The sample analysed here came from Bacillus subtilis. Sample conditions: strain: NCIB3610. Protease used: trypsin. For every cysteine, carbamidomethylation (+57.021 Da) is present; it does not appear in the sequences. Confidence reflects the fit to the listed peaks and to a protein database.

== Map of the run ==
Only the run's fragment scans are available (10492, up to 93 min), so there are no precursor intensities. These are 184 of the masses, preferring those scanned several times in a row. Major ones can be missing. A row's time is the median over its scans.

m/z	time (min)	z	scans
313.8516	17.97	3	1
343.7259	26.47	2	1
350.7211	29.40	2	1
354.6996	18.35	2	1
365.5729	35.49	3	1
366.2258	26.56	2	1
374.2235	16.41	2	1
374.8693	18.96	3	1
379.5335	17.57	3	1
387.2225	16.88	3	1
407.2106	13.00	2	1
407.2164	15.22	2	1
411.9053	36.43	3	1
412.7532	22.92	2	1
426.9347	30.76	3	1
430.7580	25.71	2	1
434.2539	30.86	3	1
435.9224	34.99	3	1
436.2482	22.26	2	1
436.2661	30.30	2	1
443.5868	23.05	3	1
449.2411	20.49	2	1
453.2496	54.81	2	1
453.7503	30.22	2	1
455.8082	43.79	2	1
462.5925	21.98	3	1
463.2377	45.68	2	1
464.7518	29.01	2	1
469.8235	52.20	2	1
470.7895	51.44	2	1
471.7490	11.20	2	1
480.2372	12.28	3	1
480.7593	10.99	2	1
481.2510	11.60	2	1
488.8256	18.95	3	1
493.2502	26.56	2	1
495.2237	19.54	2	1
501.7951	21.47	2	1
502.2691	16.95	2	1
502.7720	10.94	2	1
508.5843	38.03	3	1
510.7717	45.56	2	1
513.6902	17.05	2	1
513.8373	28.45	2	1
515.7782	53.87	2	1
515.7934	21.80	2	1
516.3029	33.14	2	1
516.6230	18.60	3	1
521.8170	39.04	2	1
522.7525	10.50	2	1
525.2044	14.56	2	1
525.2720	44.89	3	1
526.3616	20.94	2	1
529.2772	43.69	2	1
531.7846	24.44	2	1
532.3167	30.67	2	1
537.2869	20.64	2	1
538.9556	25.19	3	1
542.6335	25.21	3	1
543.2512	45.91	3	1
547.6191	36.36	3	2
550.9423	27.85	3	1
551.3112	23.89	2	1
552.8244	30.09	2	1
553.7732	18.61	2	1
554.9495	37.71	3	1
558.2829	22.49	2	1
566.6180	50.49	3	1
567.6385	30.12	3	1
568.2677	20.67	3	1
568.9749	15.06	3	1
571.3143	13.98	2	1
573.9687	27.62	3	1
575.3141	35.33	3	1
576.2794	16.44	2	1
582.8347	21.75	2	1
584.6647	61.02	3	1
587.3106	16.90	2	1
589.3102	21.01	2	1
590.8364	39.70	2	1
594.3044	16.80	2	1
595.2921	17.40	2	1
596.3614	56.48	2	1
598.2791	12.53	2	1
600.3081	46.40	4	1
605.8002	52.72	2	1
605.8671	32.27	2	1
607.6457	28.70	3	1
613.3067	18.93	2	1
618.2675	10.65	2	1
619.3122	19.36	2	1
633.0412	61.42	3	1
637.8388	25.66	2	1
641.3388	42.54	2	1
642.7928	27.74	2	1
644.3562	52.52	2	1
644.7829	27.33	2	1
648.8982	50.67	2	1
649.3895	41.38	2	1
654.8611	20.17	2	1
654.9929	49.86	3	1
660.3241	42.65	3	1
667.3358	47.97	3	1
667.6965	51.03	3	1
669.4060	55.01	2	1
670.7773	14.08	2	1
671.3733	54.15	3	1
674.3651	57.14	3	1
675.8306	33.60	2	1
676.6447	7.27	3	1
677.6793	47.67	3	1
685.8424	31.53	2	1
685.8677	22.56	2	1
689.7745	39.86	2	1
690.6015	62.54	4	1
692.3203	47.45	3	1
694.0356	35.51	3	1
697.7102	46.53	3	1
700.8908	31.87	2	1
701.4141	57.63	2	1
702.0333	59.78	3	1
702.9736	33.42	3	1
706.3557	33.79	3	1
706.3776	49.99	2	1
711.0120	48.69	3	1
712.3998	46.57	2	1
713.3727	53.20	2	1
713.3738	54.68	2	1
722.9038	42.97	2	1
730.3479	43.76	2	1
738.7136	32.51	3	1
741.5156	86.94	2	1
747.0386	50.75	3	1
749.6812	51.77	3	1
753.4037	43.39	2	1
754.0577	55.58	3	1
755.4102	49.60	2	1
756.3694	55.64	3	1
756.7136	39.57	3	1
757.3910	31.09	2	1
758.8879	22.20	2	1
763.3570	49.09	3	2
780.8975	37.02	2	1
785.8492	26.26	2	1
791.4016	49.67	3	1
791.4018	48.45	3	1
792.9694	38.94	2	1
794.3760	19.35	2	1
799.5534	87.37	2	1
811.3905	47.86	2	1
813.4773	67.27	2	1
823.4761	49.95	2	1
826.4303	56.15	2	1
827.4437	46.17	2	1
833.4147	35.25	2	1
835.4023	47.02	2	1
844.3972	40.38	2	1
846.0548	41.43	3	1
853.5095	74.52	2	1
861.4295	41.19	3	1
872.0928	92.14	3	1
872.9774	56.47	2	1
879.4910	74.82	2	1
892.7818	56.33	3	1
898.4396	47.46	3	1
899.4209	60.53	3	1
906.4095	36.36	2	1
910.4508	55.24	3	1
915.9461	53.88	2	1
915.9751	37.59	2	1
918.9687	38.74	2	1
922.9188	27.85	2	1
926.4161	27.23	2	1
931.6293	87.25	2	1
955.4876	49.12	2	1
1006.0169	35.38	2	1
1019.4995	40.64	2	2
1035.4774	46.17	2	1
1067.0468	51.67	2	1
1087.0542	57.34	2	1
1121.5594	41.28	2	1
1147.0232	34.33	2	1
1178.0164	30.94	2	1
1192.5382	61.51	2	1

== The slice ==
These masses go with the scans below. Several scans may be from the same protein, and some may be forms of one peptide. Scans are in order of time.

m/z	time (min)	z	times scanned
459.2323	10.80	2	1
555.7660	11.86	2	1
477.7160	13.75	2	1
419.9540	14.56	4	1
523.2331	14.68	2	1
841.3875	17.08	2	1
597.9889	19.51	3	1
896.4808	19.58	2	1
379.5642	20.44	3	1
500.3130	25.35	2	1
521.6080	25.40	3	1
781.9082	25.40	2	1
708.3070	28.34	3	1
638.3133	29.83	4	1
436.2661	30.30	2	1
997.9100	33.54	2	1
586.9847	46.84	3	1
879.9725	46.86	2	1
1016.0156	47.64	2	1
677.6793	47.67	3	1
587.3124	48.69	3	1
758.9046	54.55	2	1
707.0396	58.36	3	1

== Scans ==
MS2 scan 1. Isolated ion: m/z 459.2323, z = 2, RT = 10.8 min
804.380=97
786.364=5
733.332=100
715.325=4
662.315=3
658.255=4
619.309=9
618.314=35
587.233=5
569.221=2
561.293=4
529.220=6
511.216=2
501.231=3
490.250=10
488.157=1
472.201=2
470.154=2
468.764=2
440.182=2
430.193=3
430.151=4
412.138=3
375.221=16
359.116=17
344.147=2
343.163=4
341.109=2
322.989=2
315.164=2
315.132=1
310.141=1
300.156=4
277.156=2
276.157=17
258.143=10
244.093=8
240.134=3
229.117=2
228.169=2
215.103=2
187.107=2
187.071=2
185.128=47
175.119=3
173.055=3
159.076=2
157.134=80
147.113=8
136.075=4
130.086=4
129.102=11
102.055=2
Interpreted peaks:
733.332: y7
804.380: y8
157.134: a2
185.128: b2
618.314: y6
276.157: y2
375.221: y3
129.102: y1-18
258.143: y2-18
490.250: y4
244.093: int ADG
147.113: y1
786.364: y8-18
715.325: y7-18
561.293: y5
343.163: int GADV
130.086: y1-17
300.156: b3
173.055: int DG
187.071: int AD
215.103: int DV
344.147: int DVE
229.117: int VE
102.055: immonium E
159.076: int AD-28
187.107: int DV-28
315.132: int ADGA
Call: IADGADVEK
Estimated probability: 99%
Competing matches: none
From: Alkaline phosphatase 3 (phoB, P19405)

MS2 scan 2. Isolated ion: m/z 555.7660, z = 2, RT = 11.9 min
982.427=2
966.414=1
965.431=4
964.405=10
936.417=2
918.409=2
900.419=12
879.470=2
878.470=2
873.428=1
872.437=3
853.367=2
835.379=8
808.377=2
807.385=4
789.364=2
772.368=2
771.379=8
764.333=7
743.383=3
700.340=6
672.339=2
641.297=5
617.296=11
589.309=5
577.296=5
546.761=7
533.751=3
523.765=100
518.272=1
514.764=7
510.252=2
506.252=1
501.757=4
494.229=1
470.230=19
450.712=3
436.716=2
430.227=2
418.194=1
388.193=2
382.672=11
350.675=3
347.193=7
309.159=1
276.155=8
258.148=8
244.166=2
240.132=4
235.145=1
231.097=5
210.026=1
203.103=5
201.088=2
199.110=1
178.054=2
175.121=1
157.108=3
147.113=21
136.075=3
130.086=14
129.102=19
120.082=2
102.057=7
Interpreted peaks:
523.765: precursor-64(2+)
147.113: y1
129.102: y1-18
470.230: b4
130.086: y1-17
900.419: b8-64
617.296: b5
382.672: b6(2+)
964.405: b8
771.379: b7-64
276.155: y2
835.379: b7
258.148: y2-18
546.761: precursor-18(2+)
764.333: b6
347.193: y3
700.340: b6-64
589.309: a5
641.297: y5
577.296: y5-64
807.385: a7
936.417: y8-18
120.082: immonium F
853.367: y7
430.227: y4-64
418.194: b7(2+)
494.229: y4
309.159: b5(2+)
Call: RTPDFM[Oxidation]AEK
Estimated probability: 99%
Competing matches: none
From: Alkaline phosphatase 3 (phoB, P19405)

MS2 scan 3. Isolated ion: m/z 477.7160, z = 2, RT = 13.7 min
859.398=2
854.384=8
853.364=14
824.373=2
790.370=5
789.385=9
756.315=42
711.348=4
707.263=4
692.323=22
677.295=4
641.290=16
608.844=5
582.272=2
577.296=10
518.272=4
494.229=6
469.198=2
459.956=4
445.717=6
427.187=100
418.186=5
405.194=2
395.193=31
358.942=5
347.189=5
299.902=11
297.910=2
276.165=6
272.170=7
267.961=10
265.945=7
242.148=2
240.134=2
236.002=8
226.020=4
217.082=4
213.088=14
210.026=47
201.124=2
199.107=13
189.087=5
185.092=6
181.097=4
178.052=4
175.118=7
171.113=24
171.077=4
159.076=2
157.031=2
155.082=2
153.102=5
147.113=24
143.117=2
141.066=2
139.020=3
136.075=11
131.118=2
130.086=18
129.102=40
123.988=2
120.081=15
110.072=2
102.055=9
Against scan 2, this peptide measures about 156.10 Da lighter. Recurring here: that scan's y1, y3, y4, y5 and y7.
Interpreted peaks:
427.187: y7(2+)
756.315: y6
129.102: y1-18
147.113: y1
171.113: a2
692.323: y6-64
130.086: y1-17
641.290: y5
120.081: immonium F
853.364: y7
199.107: b2
577.296: y5-64
102.055: immonium E
494.229: y4
418.186: y7-18(2+)
347.189: y3
707.263: int PDFM[Oxidation]AE
181.097: b2-18
469.198: precursor-17(2+)
Call: TPDFM[Oxidation]AEK
Estimated probability: 99%
Competing matches: none
From: Alkaline phosphatase 3 (phoB, P19405)

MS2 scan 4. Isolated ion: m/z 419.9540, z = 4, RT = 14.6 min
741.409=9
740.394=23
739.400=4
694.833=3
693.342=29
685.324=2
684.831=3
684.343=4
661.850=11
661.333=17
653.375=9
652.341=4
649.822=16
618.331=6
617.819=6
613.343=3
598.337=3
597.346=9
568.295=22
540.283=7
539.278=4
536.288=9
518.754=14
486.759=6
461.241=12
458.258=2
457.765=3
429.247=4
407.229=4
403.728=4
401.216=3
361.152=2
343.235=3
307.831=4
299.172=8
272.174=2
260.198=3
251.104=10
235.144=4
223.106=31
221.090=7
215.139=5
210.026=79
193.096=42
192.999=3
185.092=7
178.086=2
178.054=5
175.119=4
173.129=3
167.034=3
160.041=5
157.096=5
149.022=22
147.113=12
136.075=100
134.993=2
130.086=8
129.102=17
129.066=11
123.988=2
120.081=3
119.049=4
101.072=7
Interpreted peaks:
136.075: immonium Y
693.342: y11(2+)
568.295: y9(2+)
129.102: y1-18
649.822: y10(2+)
518.754: y8(2+)
461.241: y7(2+)
147.113: y1
129.066: b2
536.288: y9-64(2+)
130.086: y1-17
101.072: a2
486.759: y8-64(2+)
617.819: y10-64(2+)
307.831: y7(3+)
403.728: y6(2+)
684.343: y11-18(2+)
429.247: y7-64(2+)
407.229: y3
260.198: y2
343.235: y3-64
684.831: y11-17(2+)
361.152: b4-18
458.258: y4-64
Call: AGYSYVDDRKDM[Oxidation]LK
Estimated probability: 99%
Competing matches: none
From: Alkaline phosphatase 3 (phoB, P19405)

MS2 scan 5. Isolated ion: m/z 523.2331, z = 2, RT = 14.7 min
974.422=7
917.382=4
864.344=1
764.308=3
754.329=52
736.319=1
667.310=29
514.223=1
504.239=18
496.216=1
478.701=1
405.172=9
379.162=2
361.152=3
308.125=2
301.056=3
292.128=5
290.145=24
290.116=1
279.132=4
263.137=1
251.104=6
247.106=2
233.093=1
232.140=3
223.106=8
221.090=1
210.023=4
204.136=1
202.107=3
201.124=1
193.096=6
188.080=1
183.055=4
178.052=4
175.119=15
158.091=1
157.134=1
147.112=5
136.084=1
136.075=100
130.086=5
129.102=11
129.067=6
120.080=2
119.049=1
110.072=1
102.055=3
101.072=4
Interpreted peaks:
136.075: immonium Y
754.329: y6
667.310: y5
290.145: y2
504.239: y4
175.119: y1
405.172: y3
223.106: int YS-28
974.422: y8
193.096: int GY-28
251.104: int YS
129.067: b2
292.128: b3
101.072: a2
361.152: b4-18
379.162: b4
308.125: int GYS
158.091: y1-17
478.701: y8-18(2+)
233.093: int YS-18
736.319: y6-18
263.137: int YV
221.090: int GY
514.223: precursor-18(2+)
Call: AGYSYVDDR
Estimated probability: 99%
Competing matches: none
From: Alkaline phosphatase 3 (phoB, P19405)

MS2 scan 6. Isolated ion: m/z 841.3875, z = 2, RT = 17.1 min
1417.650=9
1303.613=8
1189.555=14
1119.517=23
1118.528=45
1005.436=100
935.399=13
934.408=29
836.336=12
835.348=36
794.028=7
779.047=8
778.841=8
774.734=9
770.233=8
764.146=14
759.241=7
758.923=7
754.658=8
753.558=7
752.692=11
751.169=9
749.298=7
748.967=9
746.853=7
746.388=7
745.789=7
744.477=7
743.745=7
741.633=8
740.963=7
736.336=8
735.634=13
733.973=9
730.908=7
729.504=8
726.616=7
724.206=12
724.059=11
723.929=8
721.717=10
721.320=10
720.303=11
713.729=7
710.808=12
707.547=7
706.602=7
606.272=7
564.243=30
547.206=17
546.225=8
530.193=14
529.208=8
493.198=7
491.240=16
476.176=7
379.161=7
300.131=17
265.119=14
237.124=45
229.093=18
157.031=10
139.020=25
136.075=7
Interpreted peaks:
1005.436: y10
1118.528: y11
237.124: a2
835.348: y8
564.243: b5
934.408: y9
229.093: int NN
547.206: b5-17
300.131: int NNA
491.240: y5
1189.555: y12
265.119: b2
720.303: y7
1417.650: y14
546.225: b5-18
1303.613: y13
136.075: immonium Y
606.272: y6
379.161: b3
493.198: b4
476.176: b4-17
Call: TYNNAIAVDNDGSEAK
Estimated probability: 99%
Competing matches: none
From: Alkaline phosphatase 3 (phoB, P19405)

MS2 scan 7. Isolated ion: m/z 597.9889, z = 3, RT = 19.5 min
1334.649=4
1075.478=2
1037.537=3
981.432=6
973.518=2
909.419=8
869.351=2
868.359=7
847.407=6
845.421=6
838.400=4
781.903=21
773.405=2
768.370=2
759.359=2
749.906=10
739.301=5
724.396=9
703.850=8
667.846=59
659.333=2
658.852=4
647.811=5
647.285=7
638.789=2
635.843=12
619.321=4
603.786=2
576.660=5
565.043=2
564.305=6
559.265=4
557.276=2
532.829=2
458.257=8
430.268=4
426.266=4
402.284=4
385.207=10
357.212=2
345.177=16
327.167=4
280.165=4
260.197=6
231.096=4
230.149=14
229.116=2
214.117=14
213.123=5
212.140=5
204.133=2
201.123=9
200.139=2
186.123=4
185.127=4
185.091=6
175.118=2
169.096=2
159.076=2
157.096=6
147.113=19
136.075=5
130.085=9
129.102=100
Interpreted peaks:
129.102: y1-18
667.846: y12(2+)
781.903: y14(2+)
147.113: y1
345.177: b3
230.149: b2
749.906: y14-64(2+)
724.396: y13(2+)
130.085: y1-17
909.419: y8
458.257: b4
260.197: y2
564.305: y15(3+)
212.140: b2-18
213.123: b2-17
658.852: y12-18(2+)
619.321: y11(2+)
327.167: b3-18
426.266: int PSLK
1037.537: y9
357.212: int KDI
773.405: y14-17(2+)
659.333: y12-17(2+)
Call: TKDIPSLKDM[Oxidation]TNTAIK
Estimated probability: 99%
Competing matches: none
From: Alkaline phosphatase 3 (phoB, P19405)

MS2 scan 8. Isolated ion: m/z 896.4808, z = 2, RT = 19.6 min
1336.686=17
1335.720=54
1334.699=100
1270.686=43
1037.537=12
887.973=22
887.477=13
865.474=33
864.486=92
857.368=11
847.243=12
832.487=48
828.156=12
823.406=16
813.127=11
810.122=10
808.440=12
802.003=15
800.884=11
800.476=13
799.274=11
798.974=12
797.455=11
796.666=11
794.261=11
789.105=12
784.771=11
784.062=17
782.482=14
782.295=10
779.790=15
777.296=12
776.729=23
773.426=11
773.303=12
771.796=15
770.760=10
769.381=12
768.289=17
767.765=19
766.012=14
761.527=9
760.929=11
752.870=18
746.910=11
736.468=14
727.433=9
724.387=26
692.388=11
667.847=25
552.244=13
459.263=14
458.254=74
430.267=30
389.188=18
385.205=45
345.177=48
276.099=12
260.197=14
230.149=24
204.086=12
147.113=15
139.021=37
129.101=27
Same neutral mass as scan 7, in a different charge state and at about the same time. Recurring here: that scan's b2, b3, b4, y1, y2, y9, y12(2+) and y13(2+).
Interpreted peaks:
1334.699: y12
864.486: precursor-64(2+)
458.254: b4
345.177: b3
430.267: a4
129.101: y1-18
724.387: y13(2+)
667.847: y12(2+)
230.149: b2
887.973: precursor-17(2+)
147.113: y1
260.197: y2
887.477: precursor-18(2+)
1037.537: y9
Call: TKDIPSLKDM[Oxidation]TNTAIK
Estimated probability: 90%
Competing matches: none
From: Alkaline phosphatase 3 (phoB, P19405)

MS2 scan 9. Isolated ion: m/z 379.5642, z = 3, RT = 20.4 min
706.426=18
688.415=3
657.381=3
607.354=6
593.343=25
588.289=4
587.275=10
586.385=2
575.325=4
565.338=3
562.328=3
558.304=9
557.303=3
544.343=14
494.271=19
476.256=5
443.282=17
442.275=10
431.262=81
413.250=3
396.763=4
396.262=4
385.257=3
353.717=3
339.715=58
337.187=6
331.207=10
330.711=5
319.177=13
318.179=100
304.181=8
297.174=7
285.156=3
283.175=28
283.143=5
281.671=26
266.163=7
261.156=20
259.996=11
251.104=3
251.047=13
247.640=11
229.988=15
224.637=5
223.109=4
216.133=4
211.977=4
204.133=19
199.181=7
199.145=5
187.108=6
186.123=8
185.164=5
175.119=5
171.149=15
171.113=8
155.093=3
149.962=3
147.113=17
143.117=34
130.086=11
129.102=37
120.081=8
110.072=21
Interpreted peaks:
318.179: y4
431.262: y5
129.102: y1-18
143.117: int LG-28
593.343: b5
110.072: immonium H
261.156: y3
204.133: y2
494.271: b4
706.426: b6
147.113: y1
544.343: y6
130.086: y1-17
247.640: b4(2+)
171.113: int LG
186.123: y2-18
297.174: b5(2+)
266.163: b2
187.108: y2-17
575.325: b5-18
216.133: y5(2+)
353.717: b6(2+)
688.415: b6-18
285.156: int LGGG
Call: HKIDVLLGGGK
Estimated probability: 99%
Competing matches: none
From: Alkaline phosphatase 3 (phoB, P19405) (or a close relative)

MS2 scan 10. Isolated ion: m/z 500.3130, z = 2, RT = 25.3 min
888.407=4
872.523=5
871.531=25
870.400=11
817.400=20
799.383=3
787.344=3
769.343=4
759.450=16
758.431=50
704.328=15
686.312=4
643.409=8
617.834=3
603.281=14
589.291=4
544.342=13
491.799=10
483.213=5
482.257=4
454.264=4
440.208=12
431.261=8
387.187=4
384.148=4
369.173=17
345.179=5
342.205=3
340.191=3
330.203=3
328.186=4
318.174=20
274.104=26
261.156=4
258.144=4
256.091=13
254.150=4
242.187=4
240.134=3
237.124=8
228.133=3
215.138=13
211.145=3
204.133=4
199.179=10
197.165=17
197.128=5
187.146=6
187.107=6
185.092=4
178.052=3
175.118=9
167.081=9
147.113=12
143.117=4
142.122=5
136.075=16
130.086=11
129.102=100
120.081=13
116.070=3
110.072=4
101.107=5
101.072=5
Relative to scan 9, the neutral mass is about 137.06 Da lighter. The peaks in common include scan 9's y1, y2, y3, y4, y5 and y6.
Interpreted peaks:
129.102: y1-18
758.431: y8
871.531: y9
318.174: y4
544.342: y6
147.113: y1
130.086: y1-17
491.799: precursor-17(2+)
643.409: y7
431.261: y5
187.107: y2-17
101.107: a1
261.156: y3
242.187: b2
328.186: int IDV
204.133: y2
228.133: int LGG
340.191: b3-17
Call: KIDVLLGGGK
Estimated probability: 99%
Competing matches: none
From: Alkaline phosphatase 3 (phoB, P19405) (or a close relative)

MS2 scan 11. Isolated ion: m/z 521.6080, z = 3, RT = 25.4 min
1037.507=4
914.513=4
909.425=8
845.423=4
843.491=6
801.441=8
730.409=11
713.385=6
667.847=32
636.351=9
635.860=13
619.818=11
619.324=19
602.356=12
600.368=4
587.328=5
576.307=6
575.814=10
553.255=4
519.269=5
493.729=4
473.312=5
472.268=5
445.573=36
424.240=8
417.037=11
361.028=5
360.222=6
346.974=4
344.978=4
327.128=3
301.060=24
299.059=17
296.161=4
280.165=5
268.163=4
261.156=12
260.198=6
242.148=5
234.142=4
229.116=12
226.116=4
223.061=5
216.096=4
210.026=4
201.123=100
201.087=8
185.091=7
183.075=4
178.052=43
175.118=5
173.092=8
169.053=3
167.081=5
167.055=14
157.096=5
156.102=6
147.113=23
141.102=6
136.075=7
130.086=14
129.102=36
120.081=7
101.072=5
Relative to scan 7, the neutral mass is about 229.14 Da lighter. Shared peaks include scan 7's y1, y2, y8, y11(2+) and y12(2+). Moved by the same mass: that scan's b4 to 229.116 (b2 here).
Interpreted peaks:
201.123: a2
129.102: y1-18
445.573: y12(3+)
667.847: y12(2+)
147.113: y1
619.324: y11(2+)
130.086: y1-17
229.116: b2
730.409: y7-64
575.814: y10(2+)
909.425: y8
260.198: y2
519.269: y9(2+)
587.328: y11-64(2+)
Call: DIPSLKDM[Oxidation]TNTAIK
Estimated probability: 99%
Competing matches: none
From: Alkaline phosphatase 3 (phoB, P19405)

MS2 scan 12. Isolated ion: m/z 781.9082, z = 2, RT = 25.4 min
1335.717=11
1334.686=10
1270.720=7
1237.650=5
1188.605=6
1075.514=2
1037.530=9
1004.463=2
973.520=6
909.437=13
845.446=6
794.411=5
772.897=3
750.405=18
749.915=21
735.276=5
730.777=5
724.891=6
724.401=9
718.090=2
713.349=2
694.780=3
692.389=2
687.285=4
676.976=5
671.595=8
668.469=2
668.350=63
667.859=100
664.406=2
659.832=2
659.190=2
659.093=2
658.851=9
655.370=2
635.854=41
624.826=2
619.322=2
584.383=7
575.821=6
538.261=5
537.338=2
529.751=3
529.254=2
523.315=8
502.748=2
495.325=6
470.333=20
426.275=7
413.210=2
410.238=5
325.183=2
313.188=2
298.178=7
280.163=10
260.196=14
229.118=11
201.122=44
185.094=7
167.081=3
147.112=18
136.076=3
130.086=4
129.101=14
Same neutral mass as scan 11, in a different charge state and at about the same time. Recurring here: scan 11's b2, y1, y2, y8, y10(2+), y11(2+) and y12(2+).
Interpreted peaks:
667.859: y12(2+)
201.122: a2
635.854: y12-64(2+)
749.915: precursor-64(2+)
147.112: y1
260.196: y2
129.101: y1-18
909.437: y8
229.118: b2
1334.686: y12
724.401: y13(2+)
658.851: y12-18(2+)
1037.530: y9
298.178: a3
185.094: int PS
426.275: int PSLK
575.821: y10(2+)
1237.650: y11
794.411: y7
130.086: y1-17
167.081: int PS-18
772.897: precursor-18(2+)
619.322: y11(2+)
413.210: b4
Call: DIPSLKDM[Oxidation]TNTAIK
Estimated probability: 99%
Competing matches: none
From: Alkaline phosphatase 3 (phoB, P19405)

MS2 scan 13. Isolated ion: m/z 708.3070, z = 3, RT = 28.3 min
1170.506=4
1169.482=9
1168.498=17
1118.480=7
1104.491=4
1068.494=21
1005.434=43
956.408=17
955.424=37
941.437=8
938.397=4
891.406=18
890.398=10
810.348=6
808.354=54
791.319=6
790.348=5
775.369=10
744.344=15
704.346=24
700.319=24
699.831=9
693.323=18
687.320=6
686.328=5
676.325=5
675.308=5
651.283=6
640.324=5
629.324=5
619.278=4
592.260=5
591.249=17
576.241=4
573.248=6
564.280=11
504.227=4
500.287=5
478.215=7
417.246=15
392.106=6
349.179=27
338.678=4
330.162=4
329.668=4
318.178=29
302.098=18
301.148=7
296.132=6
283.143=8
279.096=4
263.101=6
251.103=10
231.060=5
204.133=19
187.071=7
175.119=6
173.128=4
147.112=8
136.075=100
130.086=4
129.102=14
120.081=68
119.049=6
Interpreted peaks:
136.075: immonium Y
120.081: immonium F
808.354: y7
1005.434: b9
955.424: y8
318.178: y3
704.346: b6
204.133: y2
693.323: y6
302.098: int ADD
591.249: b5
1168.498: b10
417.246: y4
129.102: y1-18
564.280: y5
775.369: b7
890.398: b8
251.103: int DY-28
147.112: y1
941.437: b9-64
1118.480: y9
187.071: int AD
301.148: y3-17
478.215: y8(2+)
263.101: int FD
296.132: b5(2+)
687.320: b6-17
810.348: y14(2+)
791.319: y7-17
573.248: b5-18
686.328: b6-18
629.324: y6-64
500.287: y5-64
790.348: y7-18
675.308: y6-18
231.060: int DD
504.227: b4
1104.491: b10-64
130.086: y1-17
938.397: y8-17
279.096: int DY
576.241: b10-17(2+)
Call: KNM[Oxidation]NSIADDYFDEM[Oxidation]VNGK
Estimated probability: 99%
Competing matches: none
From: Alkaline phosphatase 3 (phoB, P19405)

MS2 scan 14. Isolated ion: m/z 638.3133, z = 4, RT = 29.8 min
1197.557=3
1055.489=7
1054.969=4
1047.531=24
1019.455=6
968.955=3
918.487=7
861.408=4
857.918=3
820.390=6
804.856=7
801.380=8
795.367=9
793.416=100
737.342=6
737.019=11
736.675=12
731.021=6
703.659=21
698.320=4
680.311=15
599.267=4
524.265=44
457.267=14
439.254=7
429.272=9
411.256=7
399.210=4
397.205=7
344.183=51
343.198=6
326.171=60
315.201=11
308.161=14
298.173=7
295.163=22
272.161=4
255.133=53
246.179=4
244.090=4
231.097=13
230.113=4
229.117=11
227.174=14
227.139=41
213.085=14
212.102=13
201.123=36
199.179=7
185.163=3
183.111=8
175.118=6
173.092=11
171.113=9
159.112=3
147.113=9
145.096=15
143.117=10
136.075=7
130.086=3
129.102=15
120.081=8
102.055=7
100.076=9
Interpreted peaks:
703.659: y20(3+)
145.096: a2
212.102: b3-18
736.675: y21(3+)
173.092: b2
315.201: a4
795.367: y15-18(2+)
120.081: immonium F
102.055: immonium E
343.198: b4
175.118: y1
1019.455: y19(2+)
599.267: y11(2+)
399.210: y3
230.113: b3
1197.557: y11
968.955: y18(2+)
Call: ATGLVATSEITHATPASFGSHDHSR
Estimated probability: 90%
Competing matches: none
From: Alkaline phosphatase 3 (phoB, P19405)

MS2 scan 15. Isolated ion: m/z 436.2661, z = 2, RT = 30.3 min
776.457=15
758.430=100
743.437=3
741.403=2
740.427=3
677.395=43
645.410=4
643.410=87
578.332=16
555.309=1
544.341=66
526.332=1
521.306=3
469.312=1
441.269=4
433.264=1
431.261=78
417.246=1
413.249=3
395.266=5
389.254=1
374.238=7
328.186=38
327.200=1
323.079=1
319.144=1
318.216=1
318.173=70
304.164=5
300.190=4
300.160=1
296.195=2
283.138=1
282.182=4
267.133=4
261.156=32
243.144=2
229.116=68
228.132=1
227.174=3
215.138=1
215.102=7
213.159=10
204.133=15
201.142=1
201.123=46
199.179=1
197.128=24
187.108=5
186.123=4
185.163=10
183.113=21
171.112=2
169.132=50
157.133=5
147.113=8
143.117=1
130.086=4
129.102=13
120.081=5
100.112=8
Relative to scan 10, the neutral mass is about 128.09 Da lighter. Shared peaks include scan 10's y1, y2, y3, y4, y5, y6, y7 and y8.
Interpreted peaks:
758.430: y8
643.410: y7
431.261: y5
318.173: y4
229.116: b2
544.341: y6
201.123: a2
328.186: b3
261.156: y3
204.133: y2
129.102: y1-18
213.159: int VL
185.163: int VL-28
147.113: y1
215.102: int DV
187.108: y2-17
441.269: b4
300.190: a3
130.086: y1-17
186.123: y2-18
227.174: int LL
740.427: y8-18
171.112: int LG
741.403: y8-17
243.144: y3-18
199.179: int LL-28
228.132: int LGG
143.117: int LG-28
Call: IDVLLGGGK
Estimated probability: 99%
Competing matches: none
From: Alkaline phosphatase 3 (phoB, P19405) (or a close relative)

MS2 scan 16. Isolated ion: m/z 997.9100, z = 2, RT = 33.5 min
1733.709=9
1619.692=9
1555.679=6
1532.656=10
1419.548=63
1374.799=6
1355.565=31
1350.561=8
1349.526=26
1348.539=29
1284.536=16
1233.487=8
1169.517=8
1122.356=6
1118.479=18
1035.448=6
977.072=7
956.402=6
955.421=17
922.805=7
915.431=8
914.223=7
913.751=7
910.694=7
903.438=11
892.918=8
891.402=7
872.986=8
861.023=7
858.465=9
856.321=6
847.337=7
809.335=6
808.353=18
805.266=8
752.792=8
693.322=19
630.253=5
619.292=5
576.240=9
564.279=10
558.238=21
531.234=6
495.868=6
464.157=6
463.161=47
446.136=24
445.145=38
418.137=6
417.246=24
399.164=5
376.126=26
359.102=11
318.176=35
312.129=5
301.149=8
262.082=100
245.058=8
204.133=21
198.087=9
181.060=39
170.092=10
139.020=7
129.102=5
Compared with scan 13, the neutral mass is about 128.09 Da lighter. The peaks in common include scan 13's y2, y3, y4, y5, y6, y7, y8 and y9. Moved by the same mass: that scan's b4 to 376.126 (b3 here), b5 to 463.161 (b4 here), b6 to 576.240 (b5 here).
Interpreted peaks:
262.082: b2
1419.548: y12
463.161: b4
445.145: b4-18
318.176: y3
1355.565: y12-64
1348.539: y11
376.126: b3
446.136: b4-17
417.246: y4
558.238: b5-18
204.133: y2
693.322: y6
808.353: y7
1118.479: y9
955.421: y8
1284.536: y11-64
359.102: b3-17
1532.656: y13
564.279: y5
1733.709: y15
1619.692: y14
576.240: b5
198.087: b2-64
301.149: y3-17
245.058: b2-17
1233.487: y10
1555.679: y14-64
129.102: y1-18
312.129: b3-64
630.253: b6-17
399.164: b4-64
Call: NM[Oxidation]NSIADDYFDEM[Oxidation]VNGK
Estimated probability: 99%
Competing matches: none
From: Alkaline phosphatase 3 (phoB, P19405)

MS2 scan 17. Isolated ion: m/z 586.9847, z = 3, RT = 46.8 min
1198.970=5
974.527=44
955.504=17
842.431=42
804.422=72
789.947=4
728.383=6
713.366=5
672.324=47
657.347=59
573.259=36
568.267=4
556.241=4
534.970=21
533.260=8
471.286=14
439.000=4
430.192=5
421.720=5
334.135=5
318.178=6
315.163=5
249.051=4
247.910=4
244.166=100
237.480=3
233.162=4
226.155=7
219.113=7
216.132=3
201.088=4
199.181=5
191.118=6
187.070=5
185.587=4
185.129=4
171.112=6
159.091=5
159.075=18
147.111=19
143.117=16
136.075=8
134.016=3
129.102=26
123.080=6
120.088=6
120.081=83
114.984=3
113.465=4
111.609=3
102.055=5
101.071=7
Interpreted peaks:
244.166: y2
120.081: immonium F
804.422: y8
657.347: y7
672.324: b6
974.527: y10
842.431: b8
573.259: b5
129.102: y1-18
147.111: y1
159.075: int AD-28
955.504: b9
143.117: int LG-28
471.286: y5
226.155: y2-18
101.071: immonium Q
219.113: int FA
171.112: int LG
318.178: int GLF
191.118: int FA-28
421.720: b8(2+)
430.192: int DSQV
187.070: int AD
334.135: int FAD
315.163: int SQV
556.241: b5-17
Call: NKDSQVLGLFADGGLPK
Estimated probability: 99%
Competing matches: none
From: Alkaline phosphatase 3 (phoB, P19405)

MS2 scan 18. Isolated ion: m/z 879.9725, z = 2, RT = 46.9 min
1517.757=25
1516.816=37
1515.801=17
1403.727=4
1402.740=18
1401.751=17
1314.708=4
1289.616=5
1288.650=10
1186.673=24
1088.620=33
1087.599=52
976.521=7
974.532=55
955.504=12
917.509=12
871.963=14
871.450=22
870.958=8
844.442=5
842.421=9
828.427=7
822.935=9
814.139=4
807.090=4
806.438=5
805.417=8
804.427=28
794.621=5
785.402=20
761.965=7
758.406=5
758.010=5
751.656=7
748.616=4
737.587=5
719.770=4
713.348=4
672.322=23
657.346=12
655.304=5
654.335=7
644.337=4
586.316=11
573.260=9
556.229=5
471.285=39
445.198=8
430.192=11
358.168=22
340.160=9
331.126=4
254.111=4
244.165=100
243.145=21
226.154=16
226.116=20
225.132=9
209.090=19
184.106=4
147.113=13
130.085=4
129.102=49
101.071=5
The same neutral mass as scan 17, at another charge and at about the same time. The peaks in common include that scan's b8, b9, y1, y2, y5, y7, y8 and y10.
Interpreted peaks:
244.165: y2
974.532: y10
1087.599: y11
129.102: y1-18
471.285: y5
1516.816: y15
804.427: y8
1186.673: y12
672.322: b6
871.450: precursor-17(2+)
358.168: b3
243.145: b2
785.402: b7
226.116: b2-17
1401.751: y14
1515.801: b15
226.154: y2-18
147.113: y1
955.504: b9
917.509: y9
657.346: y7
586.316: y6
430.192: int DSQV
1288.650: b12
822.935: y16(2+)
842.421: b8
573.260: b5
340.160: b3-18
225.132: b2-18
870.958: precursor-18(2+)
445.198: b4
655.304: b6-17
556.229: b5-17
101.071: immonium Q
758.406: b15(2+)
1314.708: y13
130.085: y1-17
Call: NKDSQVLGLFADGGLPK
Estimated probability: 99%
Competing matches: none
From: Alkaline phosphatase 3 (phoB, P19405)

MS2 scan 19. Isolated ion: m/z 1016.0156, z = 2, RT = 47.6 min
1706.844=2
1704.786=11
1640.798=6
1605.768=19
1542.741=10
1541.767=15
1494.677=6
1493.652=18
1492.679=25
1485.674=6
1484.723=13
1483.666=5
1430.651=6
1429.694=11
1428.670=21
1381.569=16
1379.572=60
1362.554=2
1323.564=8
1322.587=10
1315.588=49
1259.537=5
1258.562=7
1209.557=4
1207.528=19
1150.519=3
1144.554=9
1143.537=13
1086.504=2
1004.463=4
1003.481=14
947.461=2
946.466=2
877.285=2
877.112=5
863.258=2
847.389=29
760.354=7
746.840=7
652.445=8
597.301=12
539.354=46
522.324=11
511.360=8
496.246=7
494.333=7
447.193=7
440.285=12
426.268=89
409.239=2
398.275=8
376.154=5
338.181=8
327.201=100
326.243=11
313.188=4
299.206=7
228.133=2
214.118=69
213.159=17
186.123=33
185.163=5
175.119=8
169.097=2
Interpreted peaks:
327.201: b3
426.268: b4
214.118: b2
1379.572: y13
1315.588: y13-64
539.354: b5
186.123: a2
847.389: y7
1492.679: y14
1428.670: y14-64
1605.768: y15
1207.528: y11
213.159: int VI
1003.481: y9
1143.537: y11-64
597.301: y5
326.243: int IVL
522.324: b5-17
1322.587: y12
175.119: y1
338.181: y2
652.445: b6
511.360: a5
398.275: a4
746.840: y14(2+)
299.206: a3
496.246: y4
760.354: y6
1258.562: y12-64
185.163: int VI-28
1150.519: y10
947.461: y8 M+1
946.466: y8
1362.554: y13-17
409.239: b4-17
Call: NVIVLIGDGM[Oxidation]GVSYTSAYR
Estimated probability: 99%
Competing matches: none
From: Alkaline phosphatase 3 (phoB, P19405)

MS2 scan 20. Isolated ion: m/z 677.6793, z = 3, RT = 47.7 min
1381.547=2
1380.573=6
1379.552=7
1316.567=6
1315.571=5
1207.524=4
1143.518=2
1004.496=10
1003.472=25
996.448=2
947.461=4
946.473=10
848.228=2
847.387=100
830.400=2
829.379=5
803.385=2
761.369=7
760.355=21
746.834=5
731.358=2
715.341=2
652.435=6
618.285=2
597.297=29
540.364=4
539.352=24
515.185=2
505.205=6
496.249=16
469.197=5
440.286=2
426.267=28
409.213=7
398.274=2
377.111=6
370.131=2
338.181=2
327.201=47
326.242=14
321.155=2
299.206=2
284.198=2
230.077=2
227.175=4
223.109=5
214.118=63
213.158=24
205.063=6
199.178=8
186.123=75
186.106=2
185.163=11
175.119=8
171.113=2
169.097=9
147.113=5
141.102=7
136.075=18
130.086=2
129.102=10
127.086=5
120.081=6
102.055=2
Same neutral mass as scan 19, at another charge and at about the same time. The peaks in common include scan 19's y4, y5, y6, y7, y8, y9, y11 and y14(2+).
Interpreted peaks:
847.387: y7
186.123: a2
214.118: b2
327.201: b3
597.297: y5
426.267: b4
1003.472: y9
213.158: int VI
539.352: b5
760.355: y6
136.075: immonium Y
496.249: y4
326.242: int IVL
185.163: int VI-28
946.473: y8
199.178: int LI-28
175.119: y1
409.213: y3
377.111: int GDGM[Oxidation]
652.435: b6
205.063: int GM[Oxidation]
746.834: y14(2+)
829.379: y7-18
1207.524: y11
227.175: int LI
230.077: int GDG
338.181: y2
299.206: a3
321.155: y2-17
803.385: y15(2+)
398.274: a4
171.113: int IG
Call: NVIVLIGDGM[Oxidation]GVSYTSAYR
Estimated probability: 99%
Competing matches: none
From: Alkaline phosphatase 3 (phoB, P19405)

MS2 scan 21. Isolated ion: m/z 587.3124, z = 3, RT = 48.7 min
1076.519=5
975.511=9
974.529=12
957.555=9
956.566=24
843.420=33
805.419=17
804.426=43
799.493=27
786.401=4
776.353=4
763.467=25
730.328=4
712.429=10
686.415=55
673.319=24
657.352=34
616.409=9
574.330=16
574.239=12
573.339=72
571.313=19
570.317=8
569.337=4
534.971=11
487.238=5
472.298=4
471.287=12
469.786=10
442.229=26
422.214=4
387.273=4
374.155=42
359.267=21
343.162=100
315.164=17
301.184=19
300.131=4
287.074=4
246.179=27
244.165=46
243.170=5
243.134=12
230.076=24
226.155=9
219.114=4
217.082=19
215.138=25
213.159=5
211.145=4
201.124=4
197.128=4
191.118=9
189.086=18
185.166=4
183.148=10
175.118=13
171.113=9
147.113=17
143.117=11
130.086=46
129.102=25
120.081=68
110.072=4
Compared with scan 17, the neutral mass is about 0.98 Da heavier. Shared peaks include scan 17's y1, y2, y5, y7, y8 and y10. Moved by the same mass, divided by the ion's charge: scan 17's b5 to 574.239, b6 to 673.319, b8 to 843.420, b8(2+) to 422.214.
Interpreted peaks:
343.162: int DGGL
120.081: immonium F
244.165: y2
130.086: y1-17
804.426: y8
657.352: y7
843.420: b8
129.102: y1-18
673.319: b6
230.076: int DGG
147.113: y1
315.164: int SQV
974.529: y10
471.287: y5
574.239: b5
226.155: y2-18
422.214: b8(2+)
786.401: b7
Call: N[Deamidated]KDSQVLGLFADGGLPK
Estimated probability: 60%
Competing matches: NKDSQ[Deamidated]VLGLFADGGLPK, probability 40%
From: Alkaline phosphatase 3 (phoB, P19405)

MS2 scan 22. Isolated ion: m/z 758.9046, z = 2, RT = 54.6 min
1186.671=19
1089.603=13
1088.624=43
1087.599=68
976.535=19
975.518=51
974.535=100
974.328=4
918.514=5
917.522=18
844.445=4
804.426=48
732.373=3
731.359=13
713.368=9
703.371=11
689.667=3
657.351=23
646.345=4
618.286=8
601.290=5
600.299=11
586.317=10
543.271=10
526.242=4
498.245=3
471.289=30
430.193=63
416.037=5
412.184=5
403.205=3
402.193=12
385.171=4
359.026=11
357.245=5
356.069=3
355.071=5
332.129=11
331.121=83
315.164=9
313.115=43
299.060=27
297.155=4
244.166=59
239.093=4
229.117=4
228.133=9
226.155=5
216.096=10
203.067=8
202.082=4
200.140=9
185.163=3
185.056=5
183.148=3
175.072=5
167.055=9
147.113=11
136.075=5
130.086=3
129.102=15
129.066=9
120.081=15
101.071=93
Compared with scan 18, the neutral mass is about 242.14 Da lighter. Shared peaks include scan 18's y5, y6, y7, y8, y9, y10, y11 and y12. Moved by the same mass: that scan's b4 to 203.067 (b2 here), b5 to 331.121 (b3 here), b6 to 430.193 (b4 here), b7 to 543.271 (b5 here), b8 to 600.299 (b6 here).
Interpreted peaks:
974.535: y10
101.071: immonium Q
331.121: b3
1087.599: y11
430.193: b4
244.166: y2
804.426: y8
313.115: b3-18
471.289: y5
657.351: y7
1186.671: y12
917.522: y9
129.102: y1-18
120.081: immonium F
600.299: b6
147.113: y1
586.317: y6
216.096: int SQ
543.271: b5
200.140: int QV-28
228.133: int QV
315.164: int SQV
203.067: b2
185.056: b2-18
412.184: b4-18
175.072: a2
226.155: y2-18
357.245: y3
297.155: int SQV-18
526.242: b5-17
130.086: y1-17
Call: DSQVLGLFADGGLPK
Estimated probability: 99%
Competing matches: none
From: Alkaline phosphatase 3 (phoB, P19405)

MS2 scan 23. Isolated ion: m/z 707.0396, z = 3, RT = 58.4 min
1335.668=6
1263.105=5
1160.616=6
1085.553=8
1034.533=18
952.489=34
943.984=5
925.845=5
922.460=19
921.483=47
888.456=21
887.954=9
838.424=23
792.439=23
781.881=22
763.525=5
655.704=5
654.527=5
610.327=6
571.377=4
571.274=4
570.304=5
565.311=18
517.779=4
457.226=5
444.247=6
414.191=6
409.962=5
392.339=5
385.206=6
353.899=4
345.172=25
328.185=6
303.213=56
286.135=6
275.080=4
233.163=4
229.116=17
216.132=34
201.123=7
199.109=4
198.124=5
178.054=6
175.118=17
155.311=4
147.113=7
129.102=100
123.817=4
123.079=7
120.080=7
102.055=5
Interpreted peaks:
303.213: y2
921.483: y7
216.132: b2
952.489: y16(2+)
345.172: b3
838.424: y14(2+)
792.439: y6
781.881: y13(2+)
565.311: y4
175.118: y1
229.116: int EV
887.954: y15(2+)
1085.553: b10
201.123: int EV-28
120.080: immonium F
444.247: b4
328.185: int VLD
610.327: y10(2+)
102.055: immonium E
457.226: int EVLD
943.984: y16-17(2+)
198.124: b2-18
199.109: b2-17
517.779: y8(2+)
Call: SKEVLDIDNAIENIFN[Deamidated]KR
Estimated probability: 99%
Competing matches: none
From: Alkaline phosphatase 3 (phoB, P19405)

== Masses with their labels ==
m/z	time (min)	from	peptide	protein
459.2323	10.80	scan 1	IADGADVEK	phoB
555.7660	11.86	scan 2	RTPDFM[Oxidation]AEK	phoB
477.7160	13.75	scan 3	TPDFM[Oxidation]AEK	phoB
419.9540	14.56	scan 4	AGYSYVDDRKDM[Oxidation]LK	phoB
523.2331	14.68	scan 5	AGYSYVDDR	phoB
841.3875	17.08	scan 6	TYNNAIAVDNDGSEAK	phoB
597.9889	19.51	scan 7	TKDIPSLKDM[Oxidation]TNTAIK	phoB
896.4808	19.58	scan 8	TKDIPSLKDM[Oxidation]TNTAIK	phoB
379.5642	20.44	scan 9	HKIDVLLGGGK	phoB (or a close relative)
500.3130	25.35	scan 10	KIDVLLGGGK	phoB (or a close relative)
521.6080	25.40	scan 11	DIPSLKDM[Oxidation]TNTAIK	phoB
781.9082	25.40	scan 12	DIPSLKDM[Oxidation]TNTAIK	phoB
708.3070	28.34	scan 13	KNM[Oxidation]NSIADDYFDEM[Oxidation]VNGK	phoB
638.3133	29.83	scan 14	ATGLVATSEITHATPASFGSHDHSR	phoB
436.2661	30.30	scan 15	IDVLLGGGK	phoB (or a close relative)
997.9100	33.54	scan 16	NM[Oxidation]NSIADDYFDEM[Oxidation]VNGK	phoB
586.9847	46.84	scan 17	NKDSQVLGLFADGGLPK	phoB
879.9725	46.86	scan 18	NKDSQVLGLFADGGLPK	phoB
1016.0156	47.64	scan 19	NVIVLIGDGM[Oxidation]GVSYTSAYR	phoB
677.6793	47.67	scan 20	NVIVLIGDGM[Oxidation]GVSYTSAYR	phoB
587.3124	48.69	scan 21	N[Deamidated]KDSQVLGLFADGGLPK (site uncertain)	phoB
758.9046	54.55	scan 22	DSQVLGLFADGGLPK	phoB
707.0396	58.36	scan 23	SKEVLDIDNAIENIFN[Deamidated]KR	phoB

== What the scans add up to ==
- Scans 1, 2, 3, 4, 5, 6, 7, 8, 9, 10, 11, 12, 13, 14, 15, 16, 17, 18, 19, 20, 21, 22 and 23: 18 peptides of Alkaline phosphatase 3 (phoB, P19405). These scans cover residues 45-63, 114-129, 141-194, 211-241, 246-261, 348-365 and 392-409 of its 462 residues. 3 of the peptides could also come from a close relative.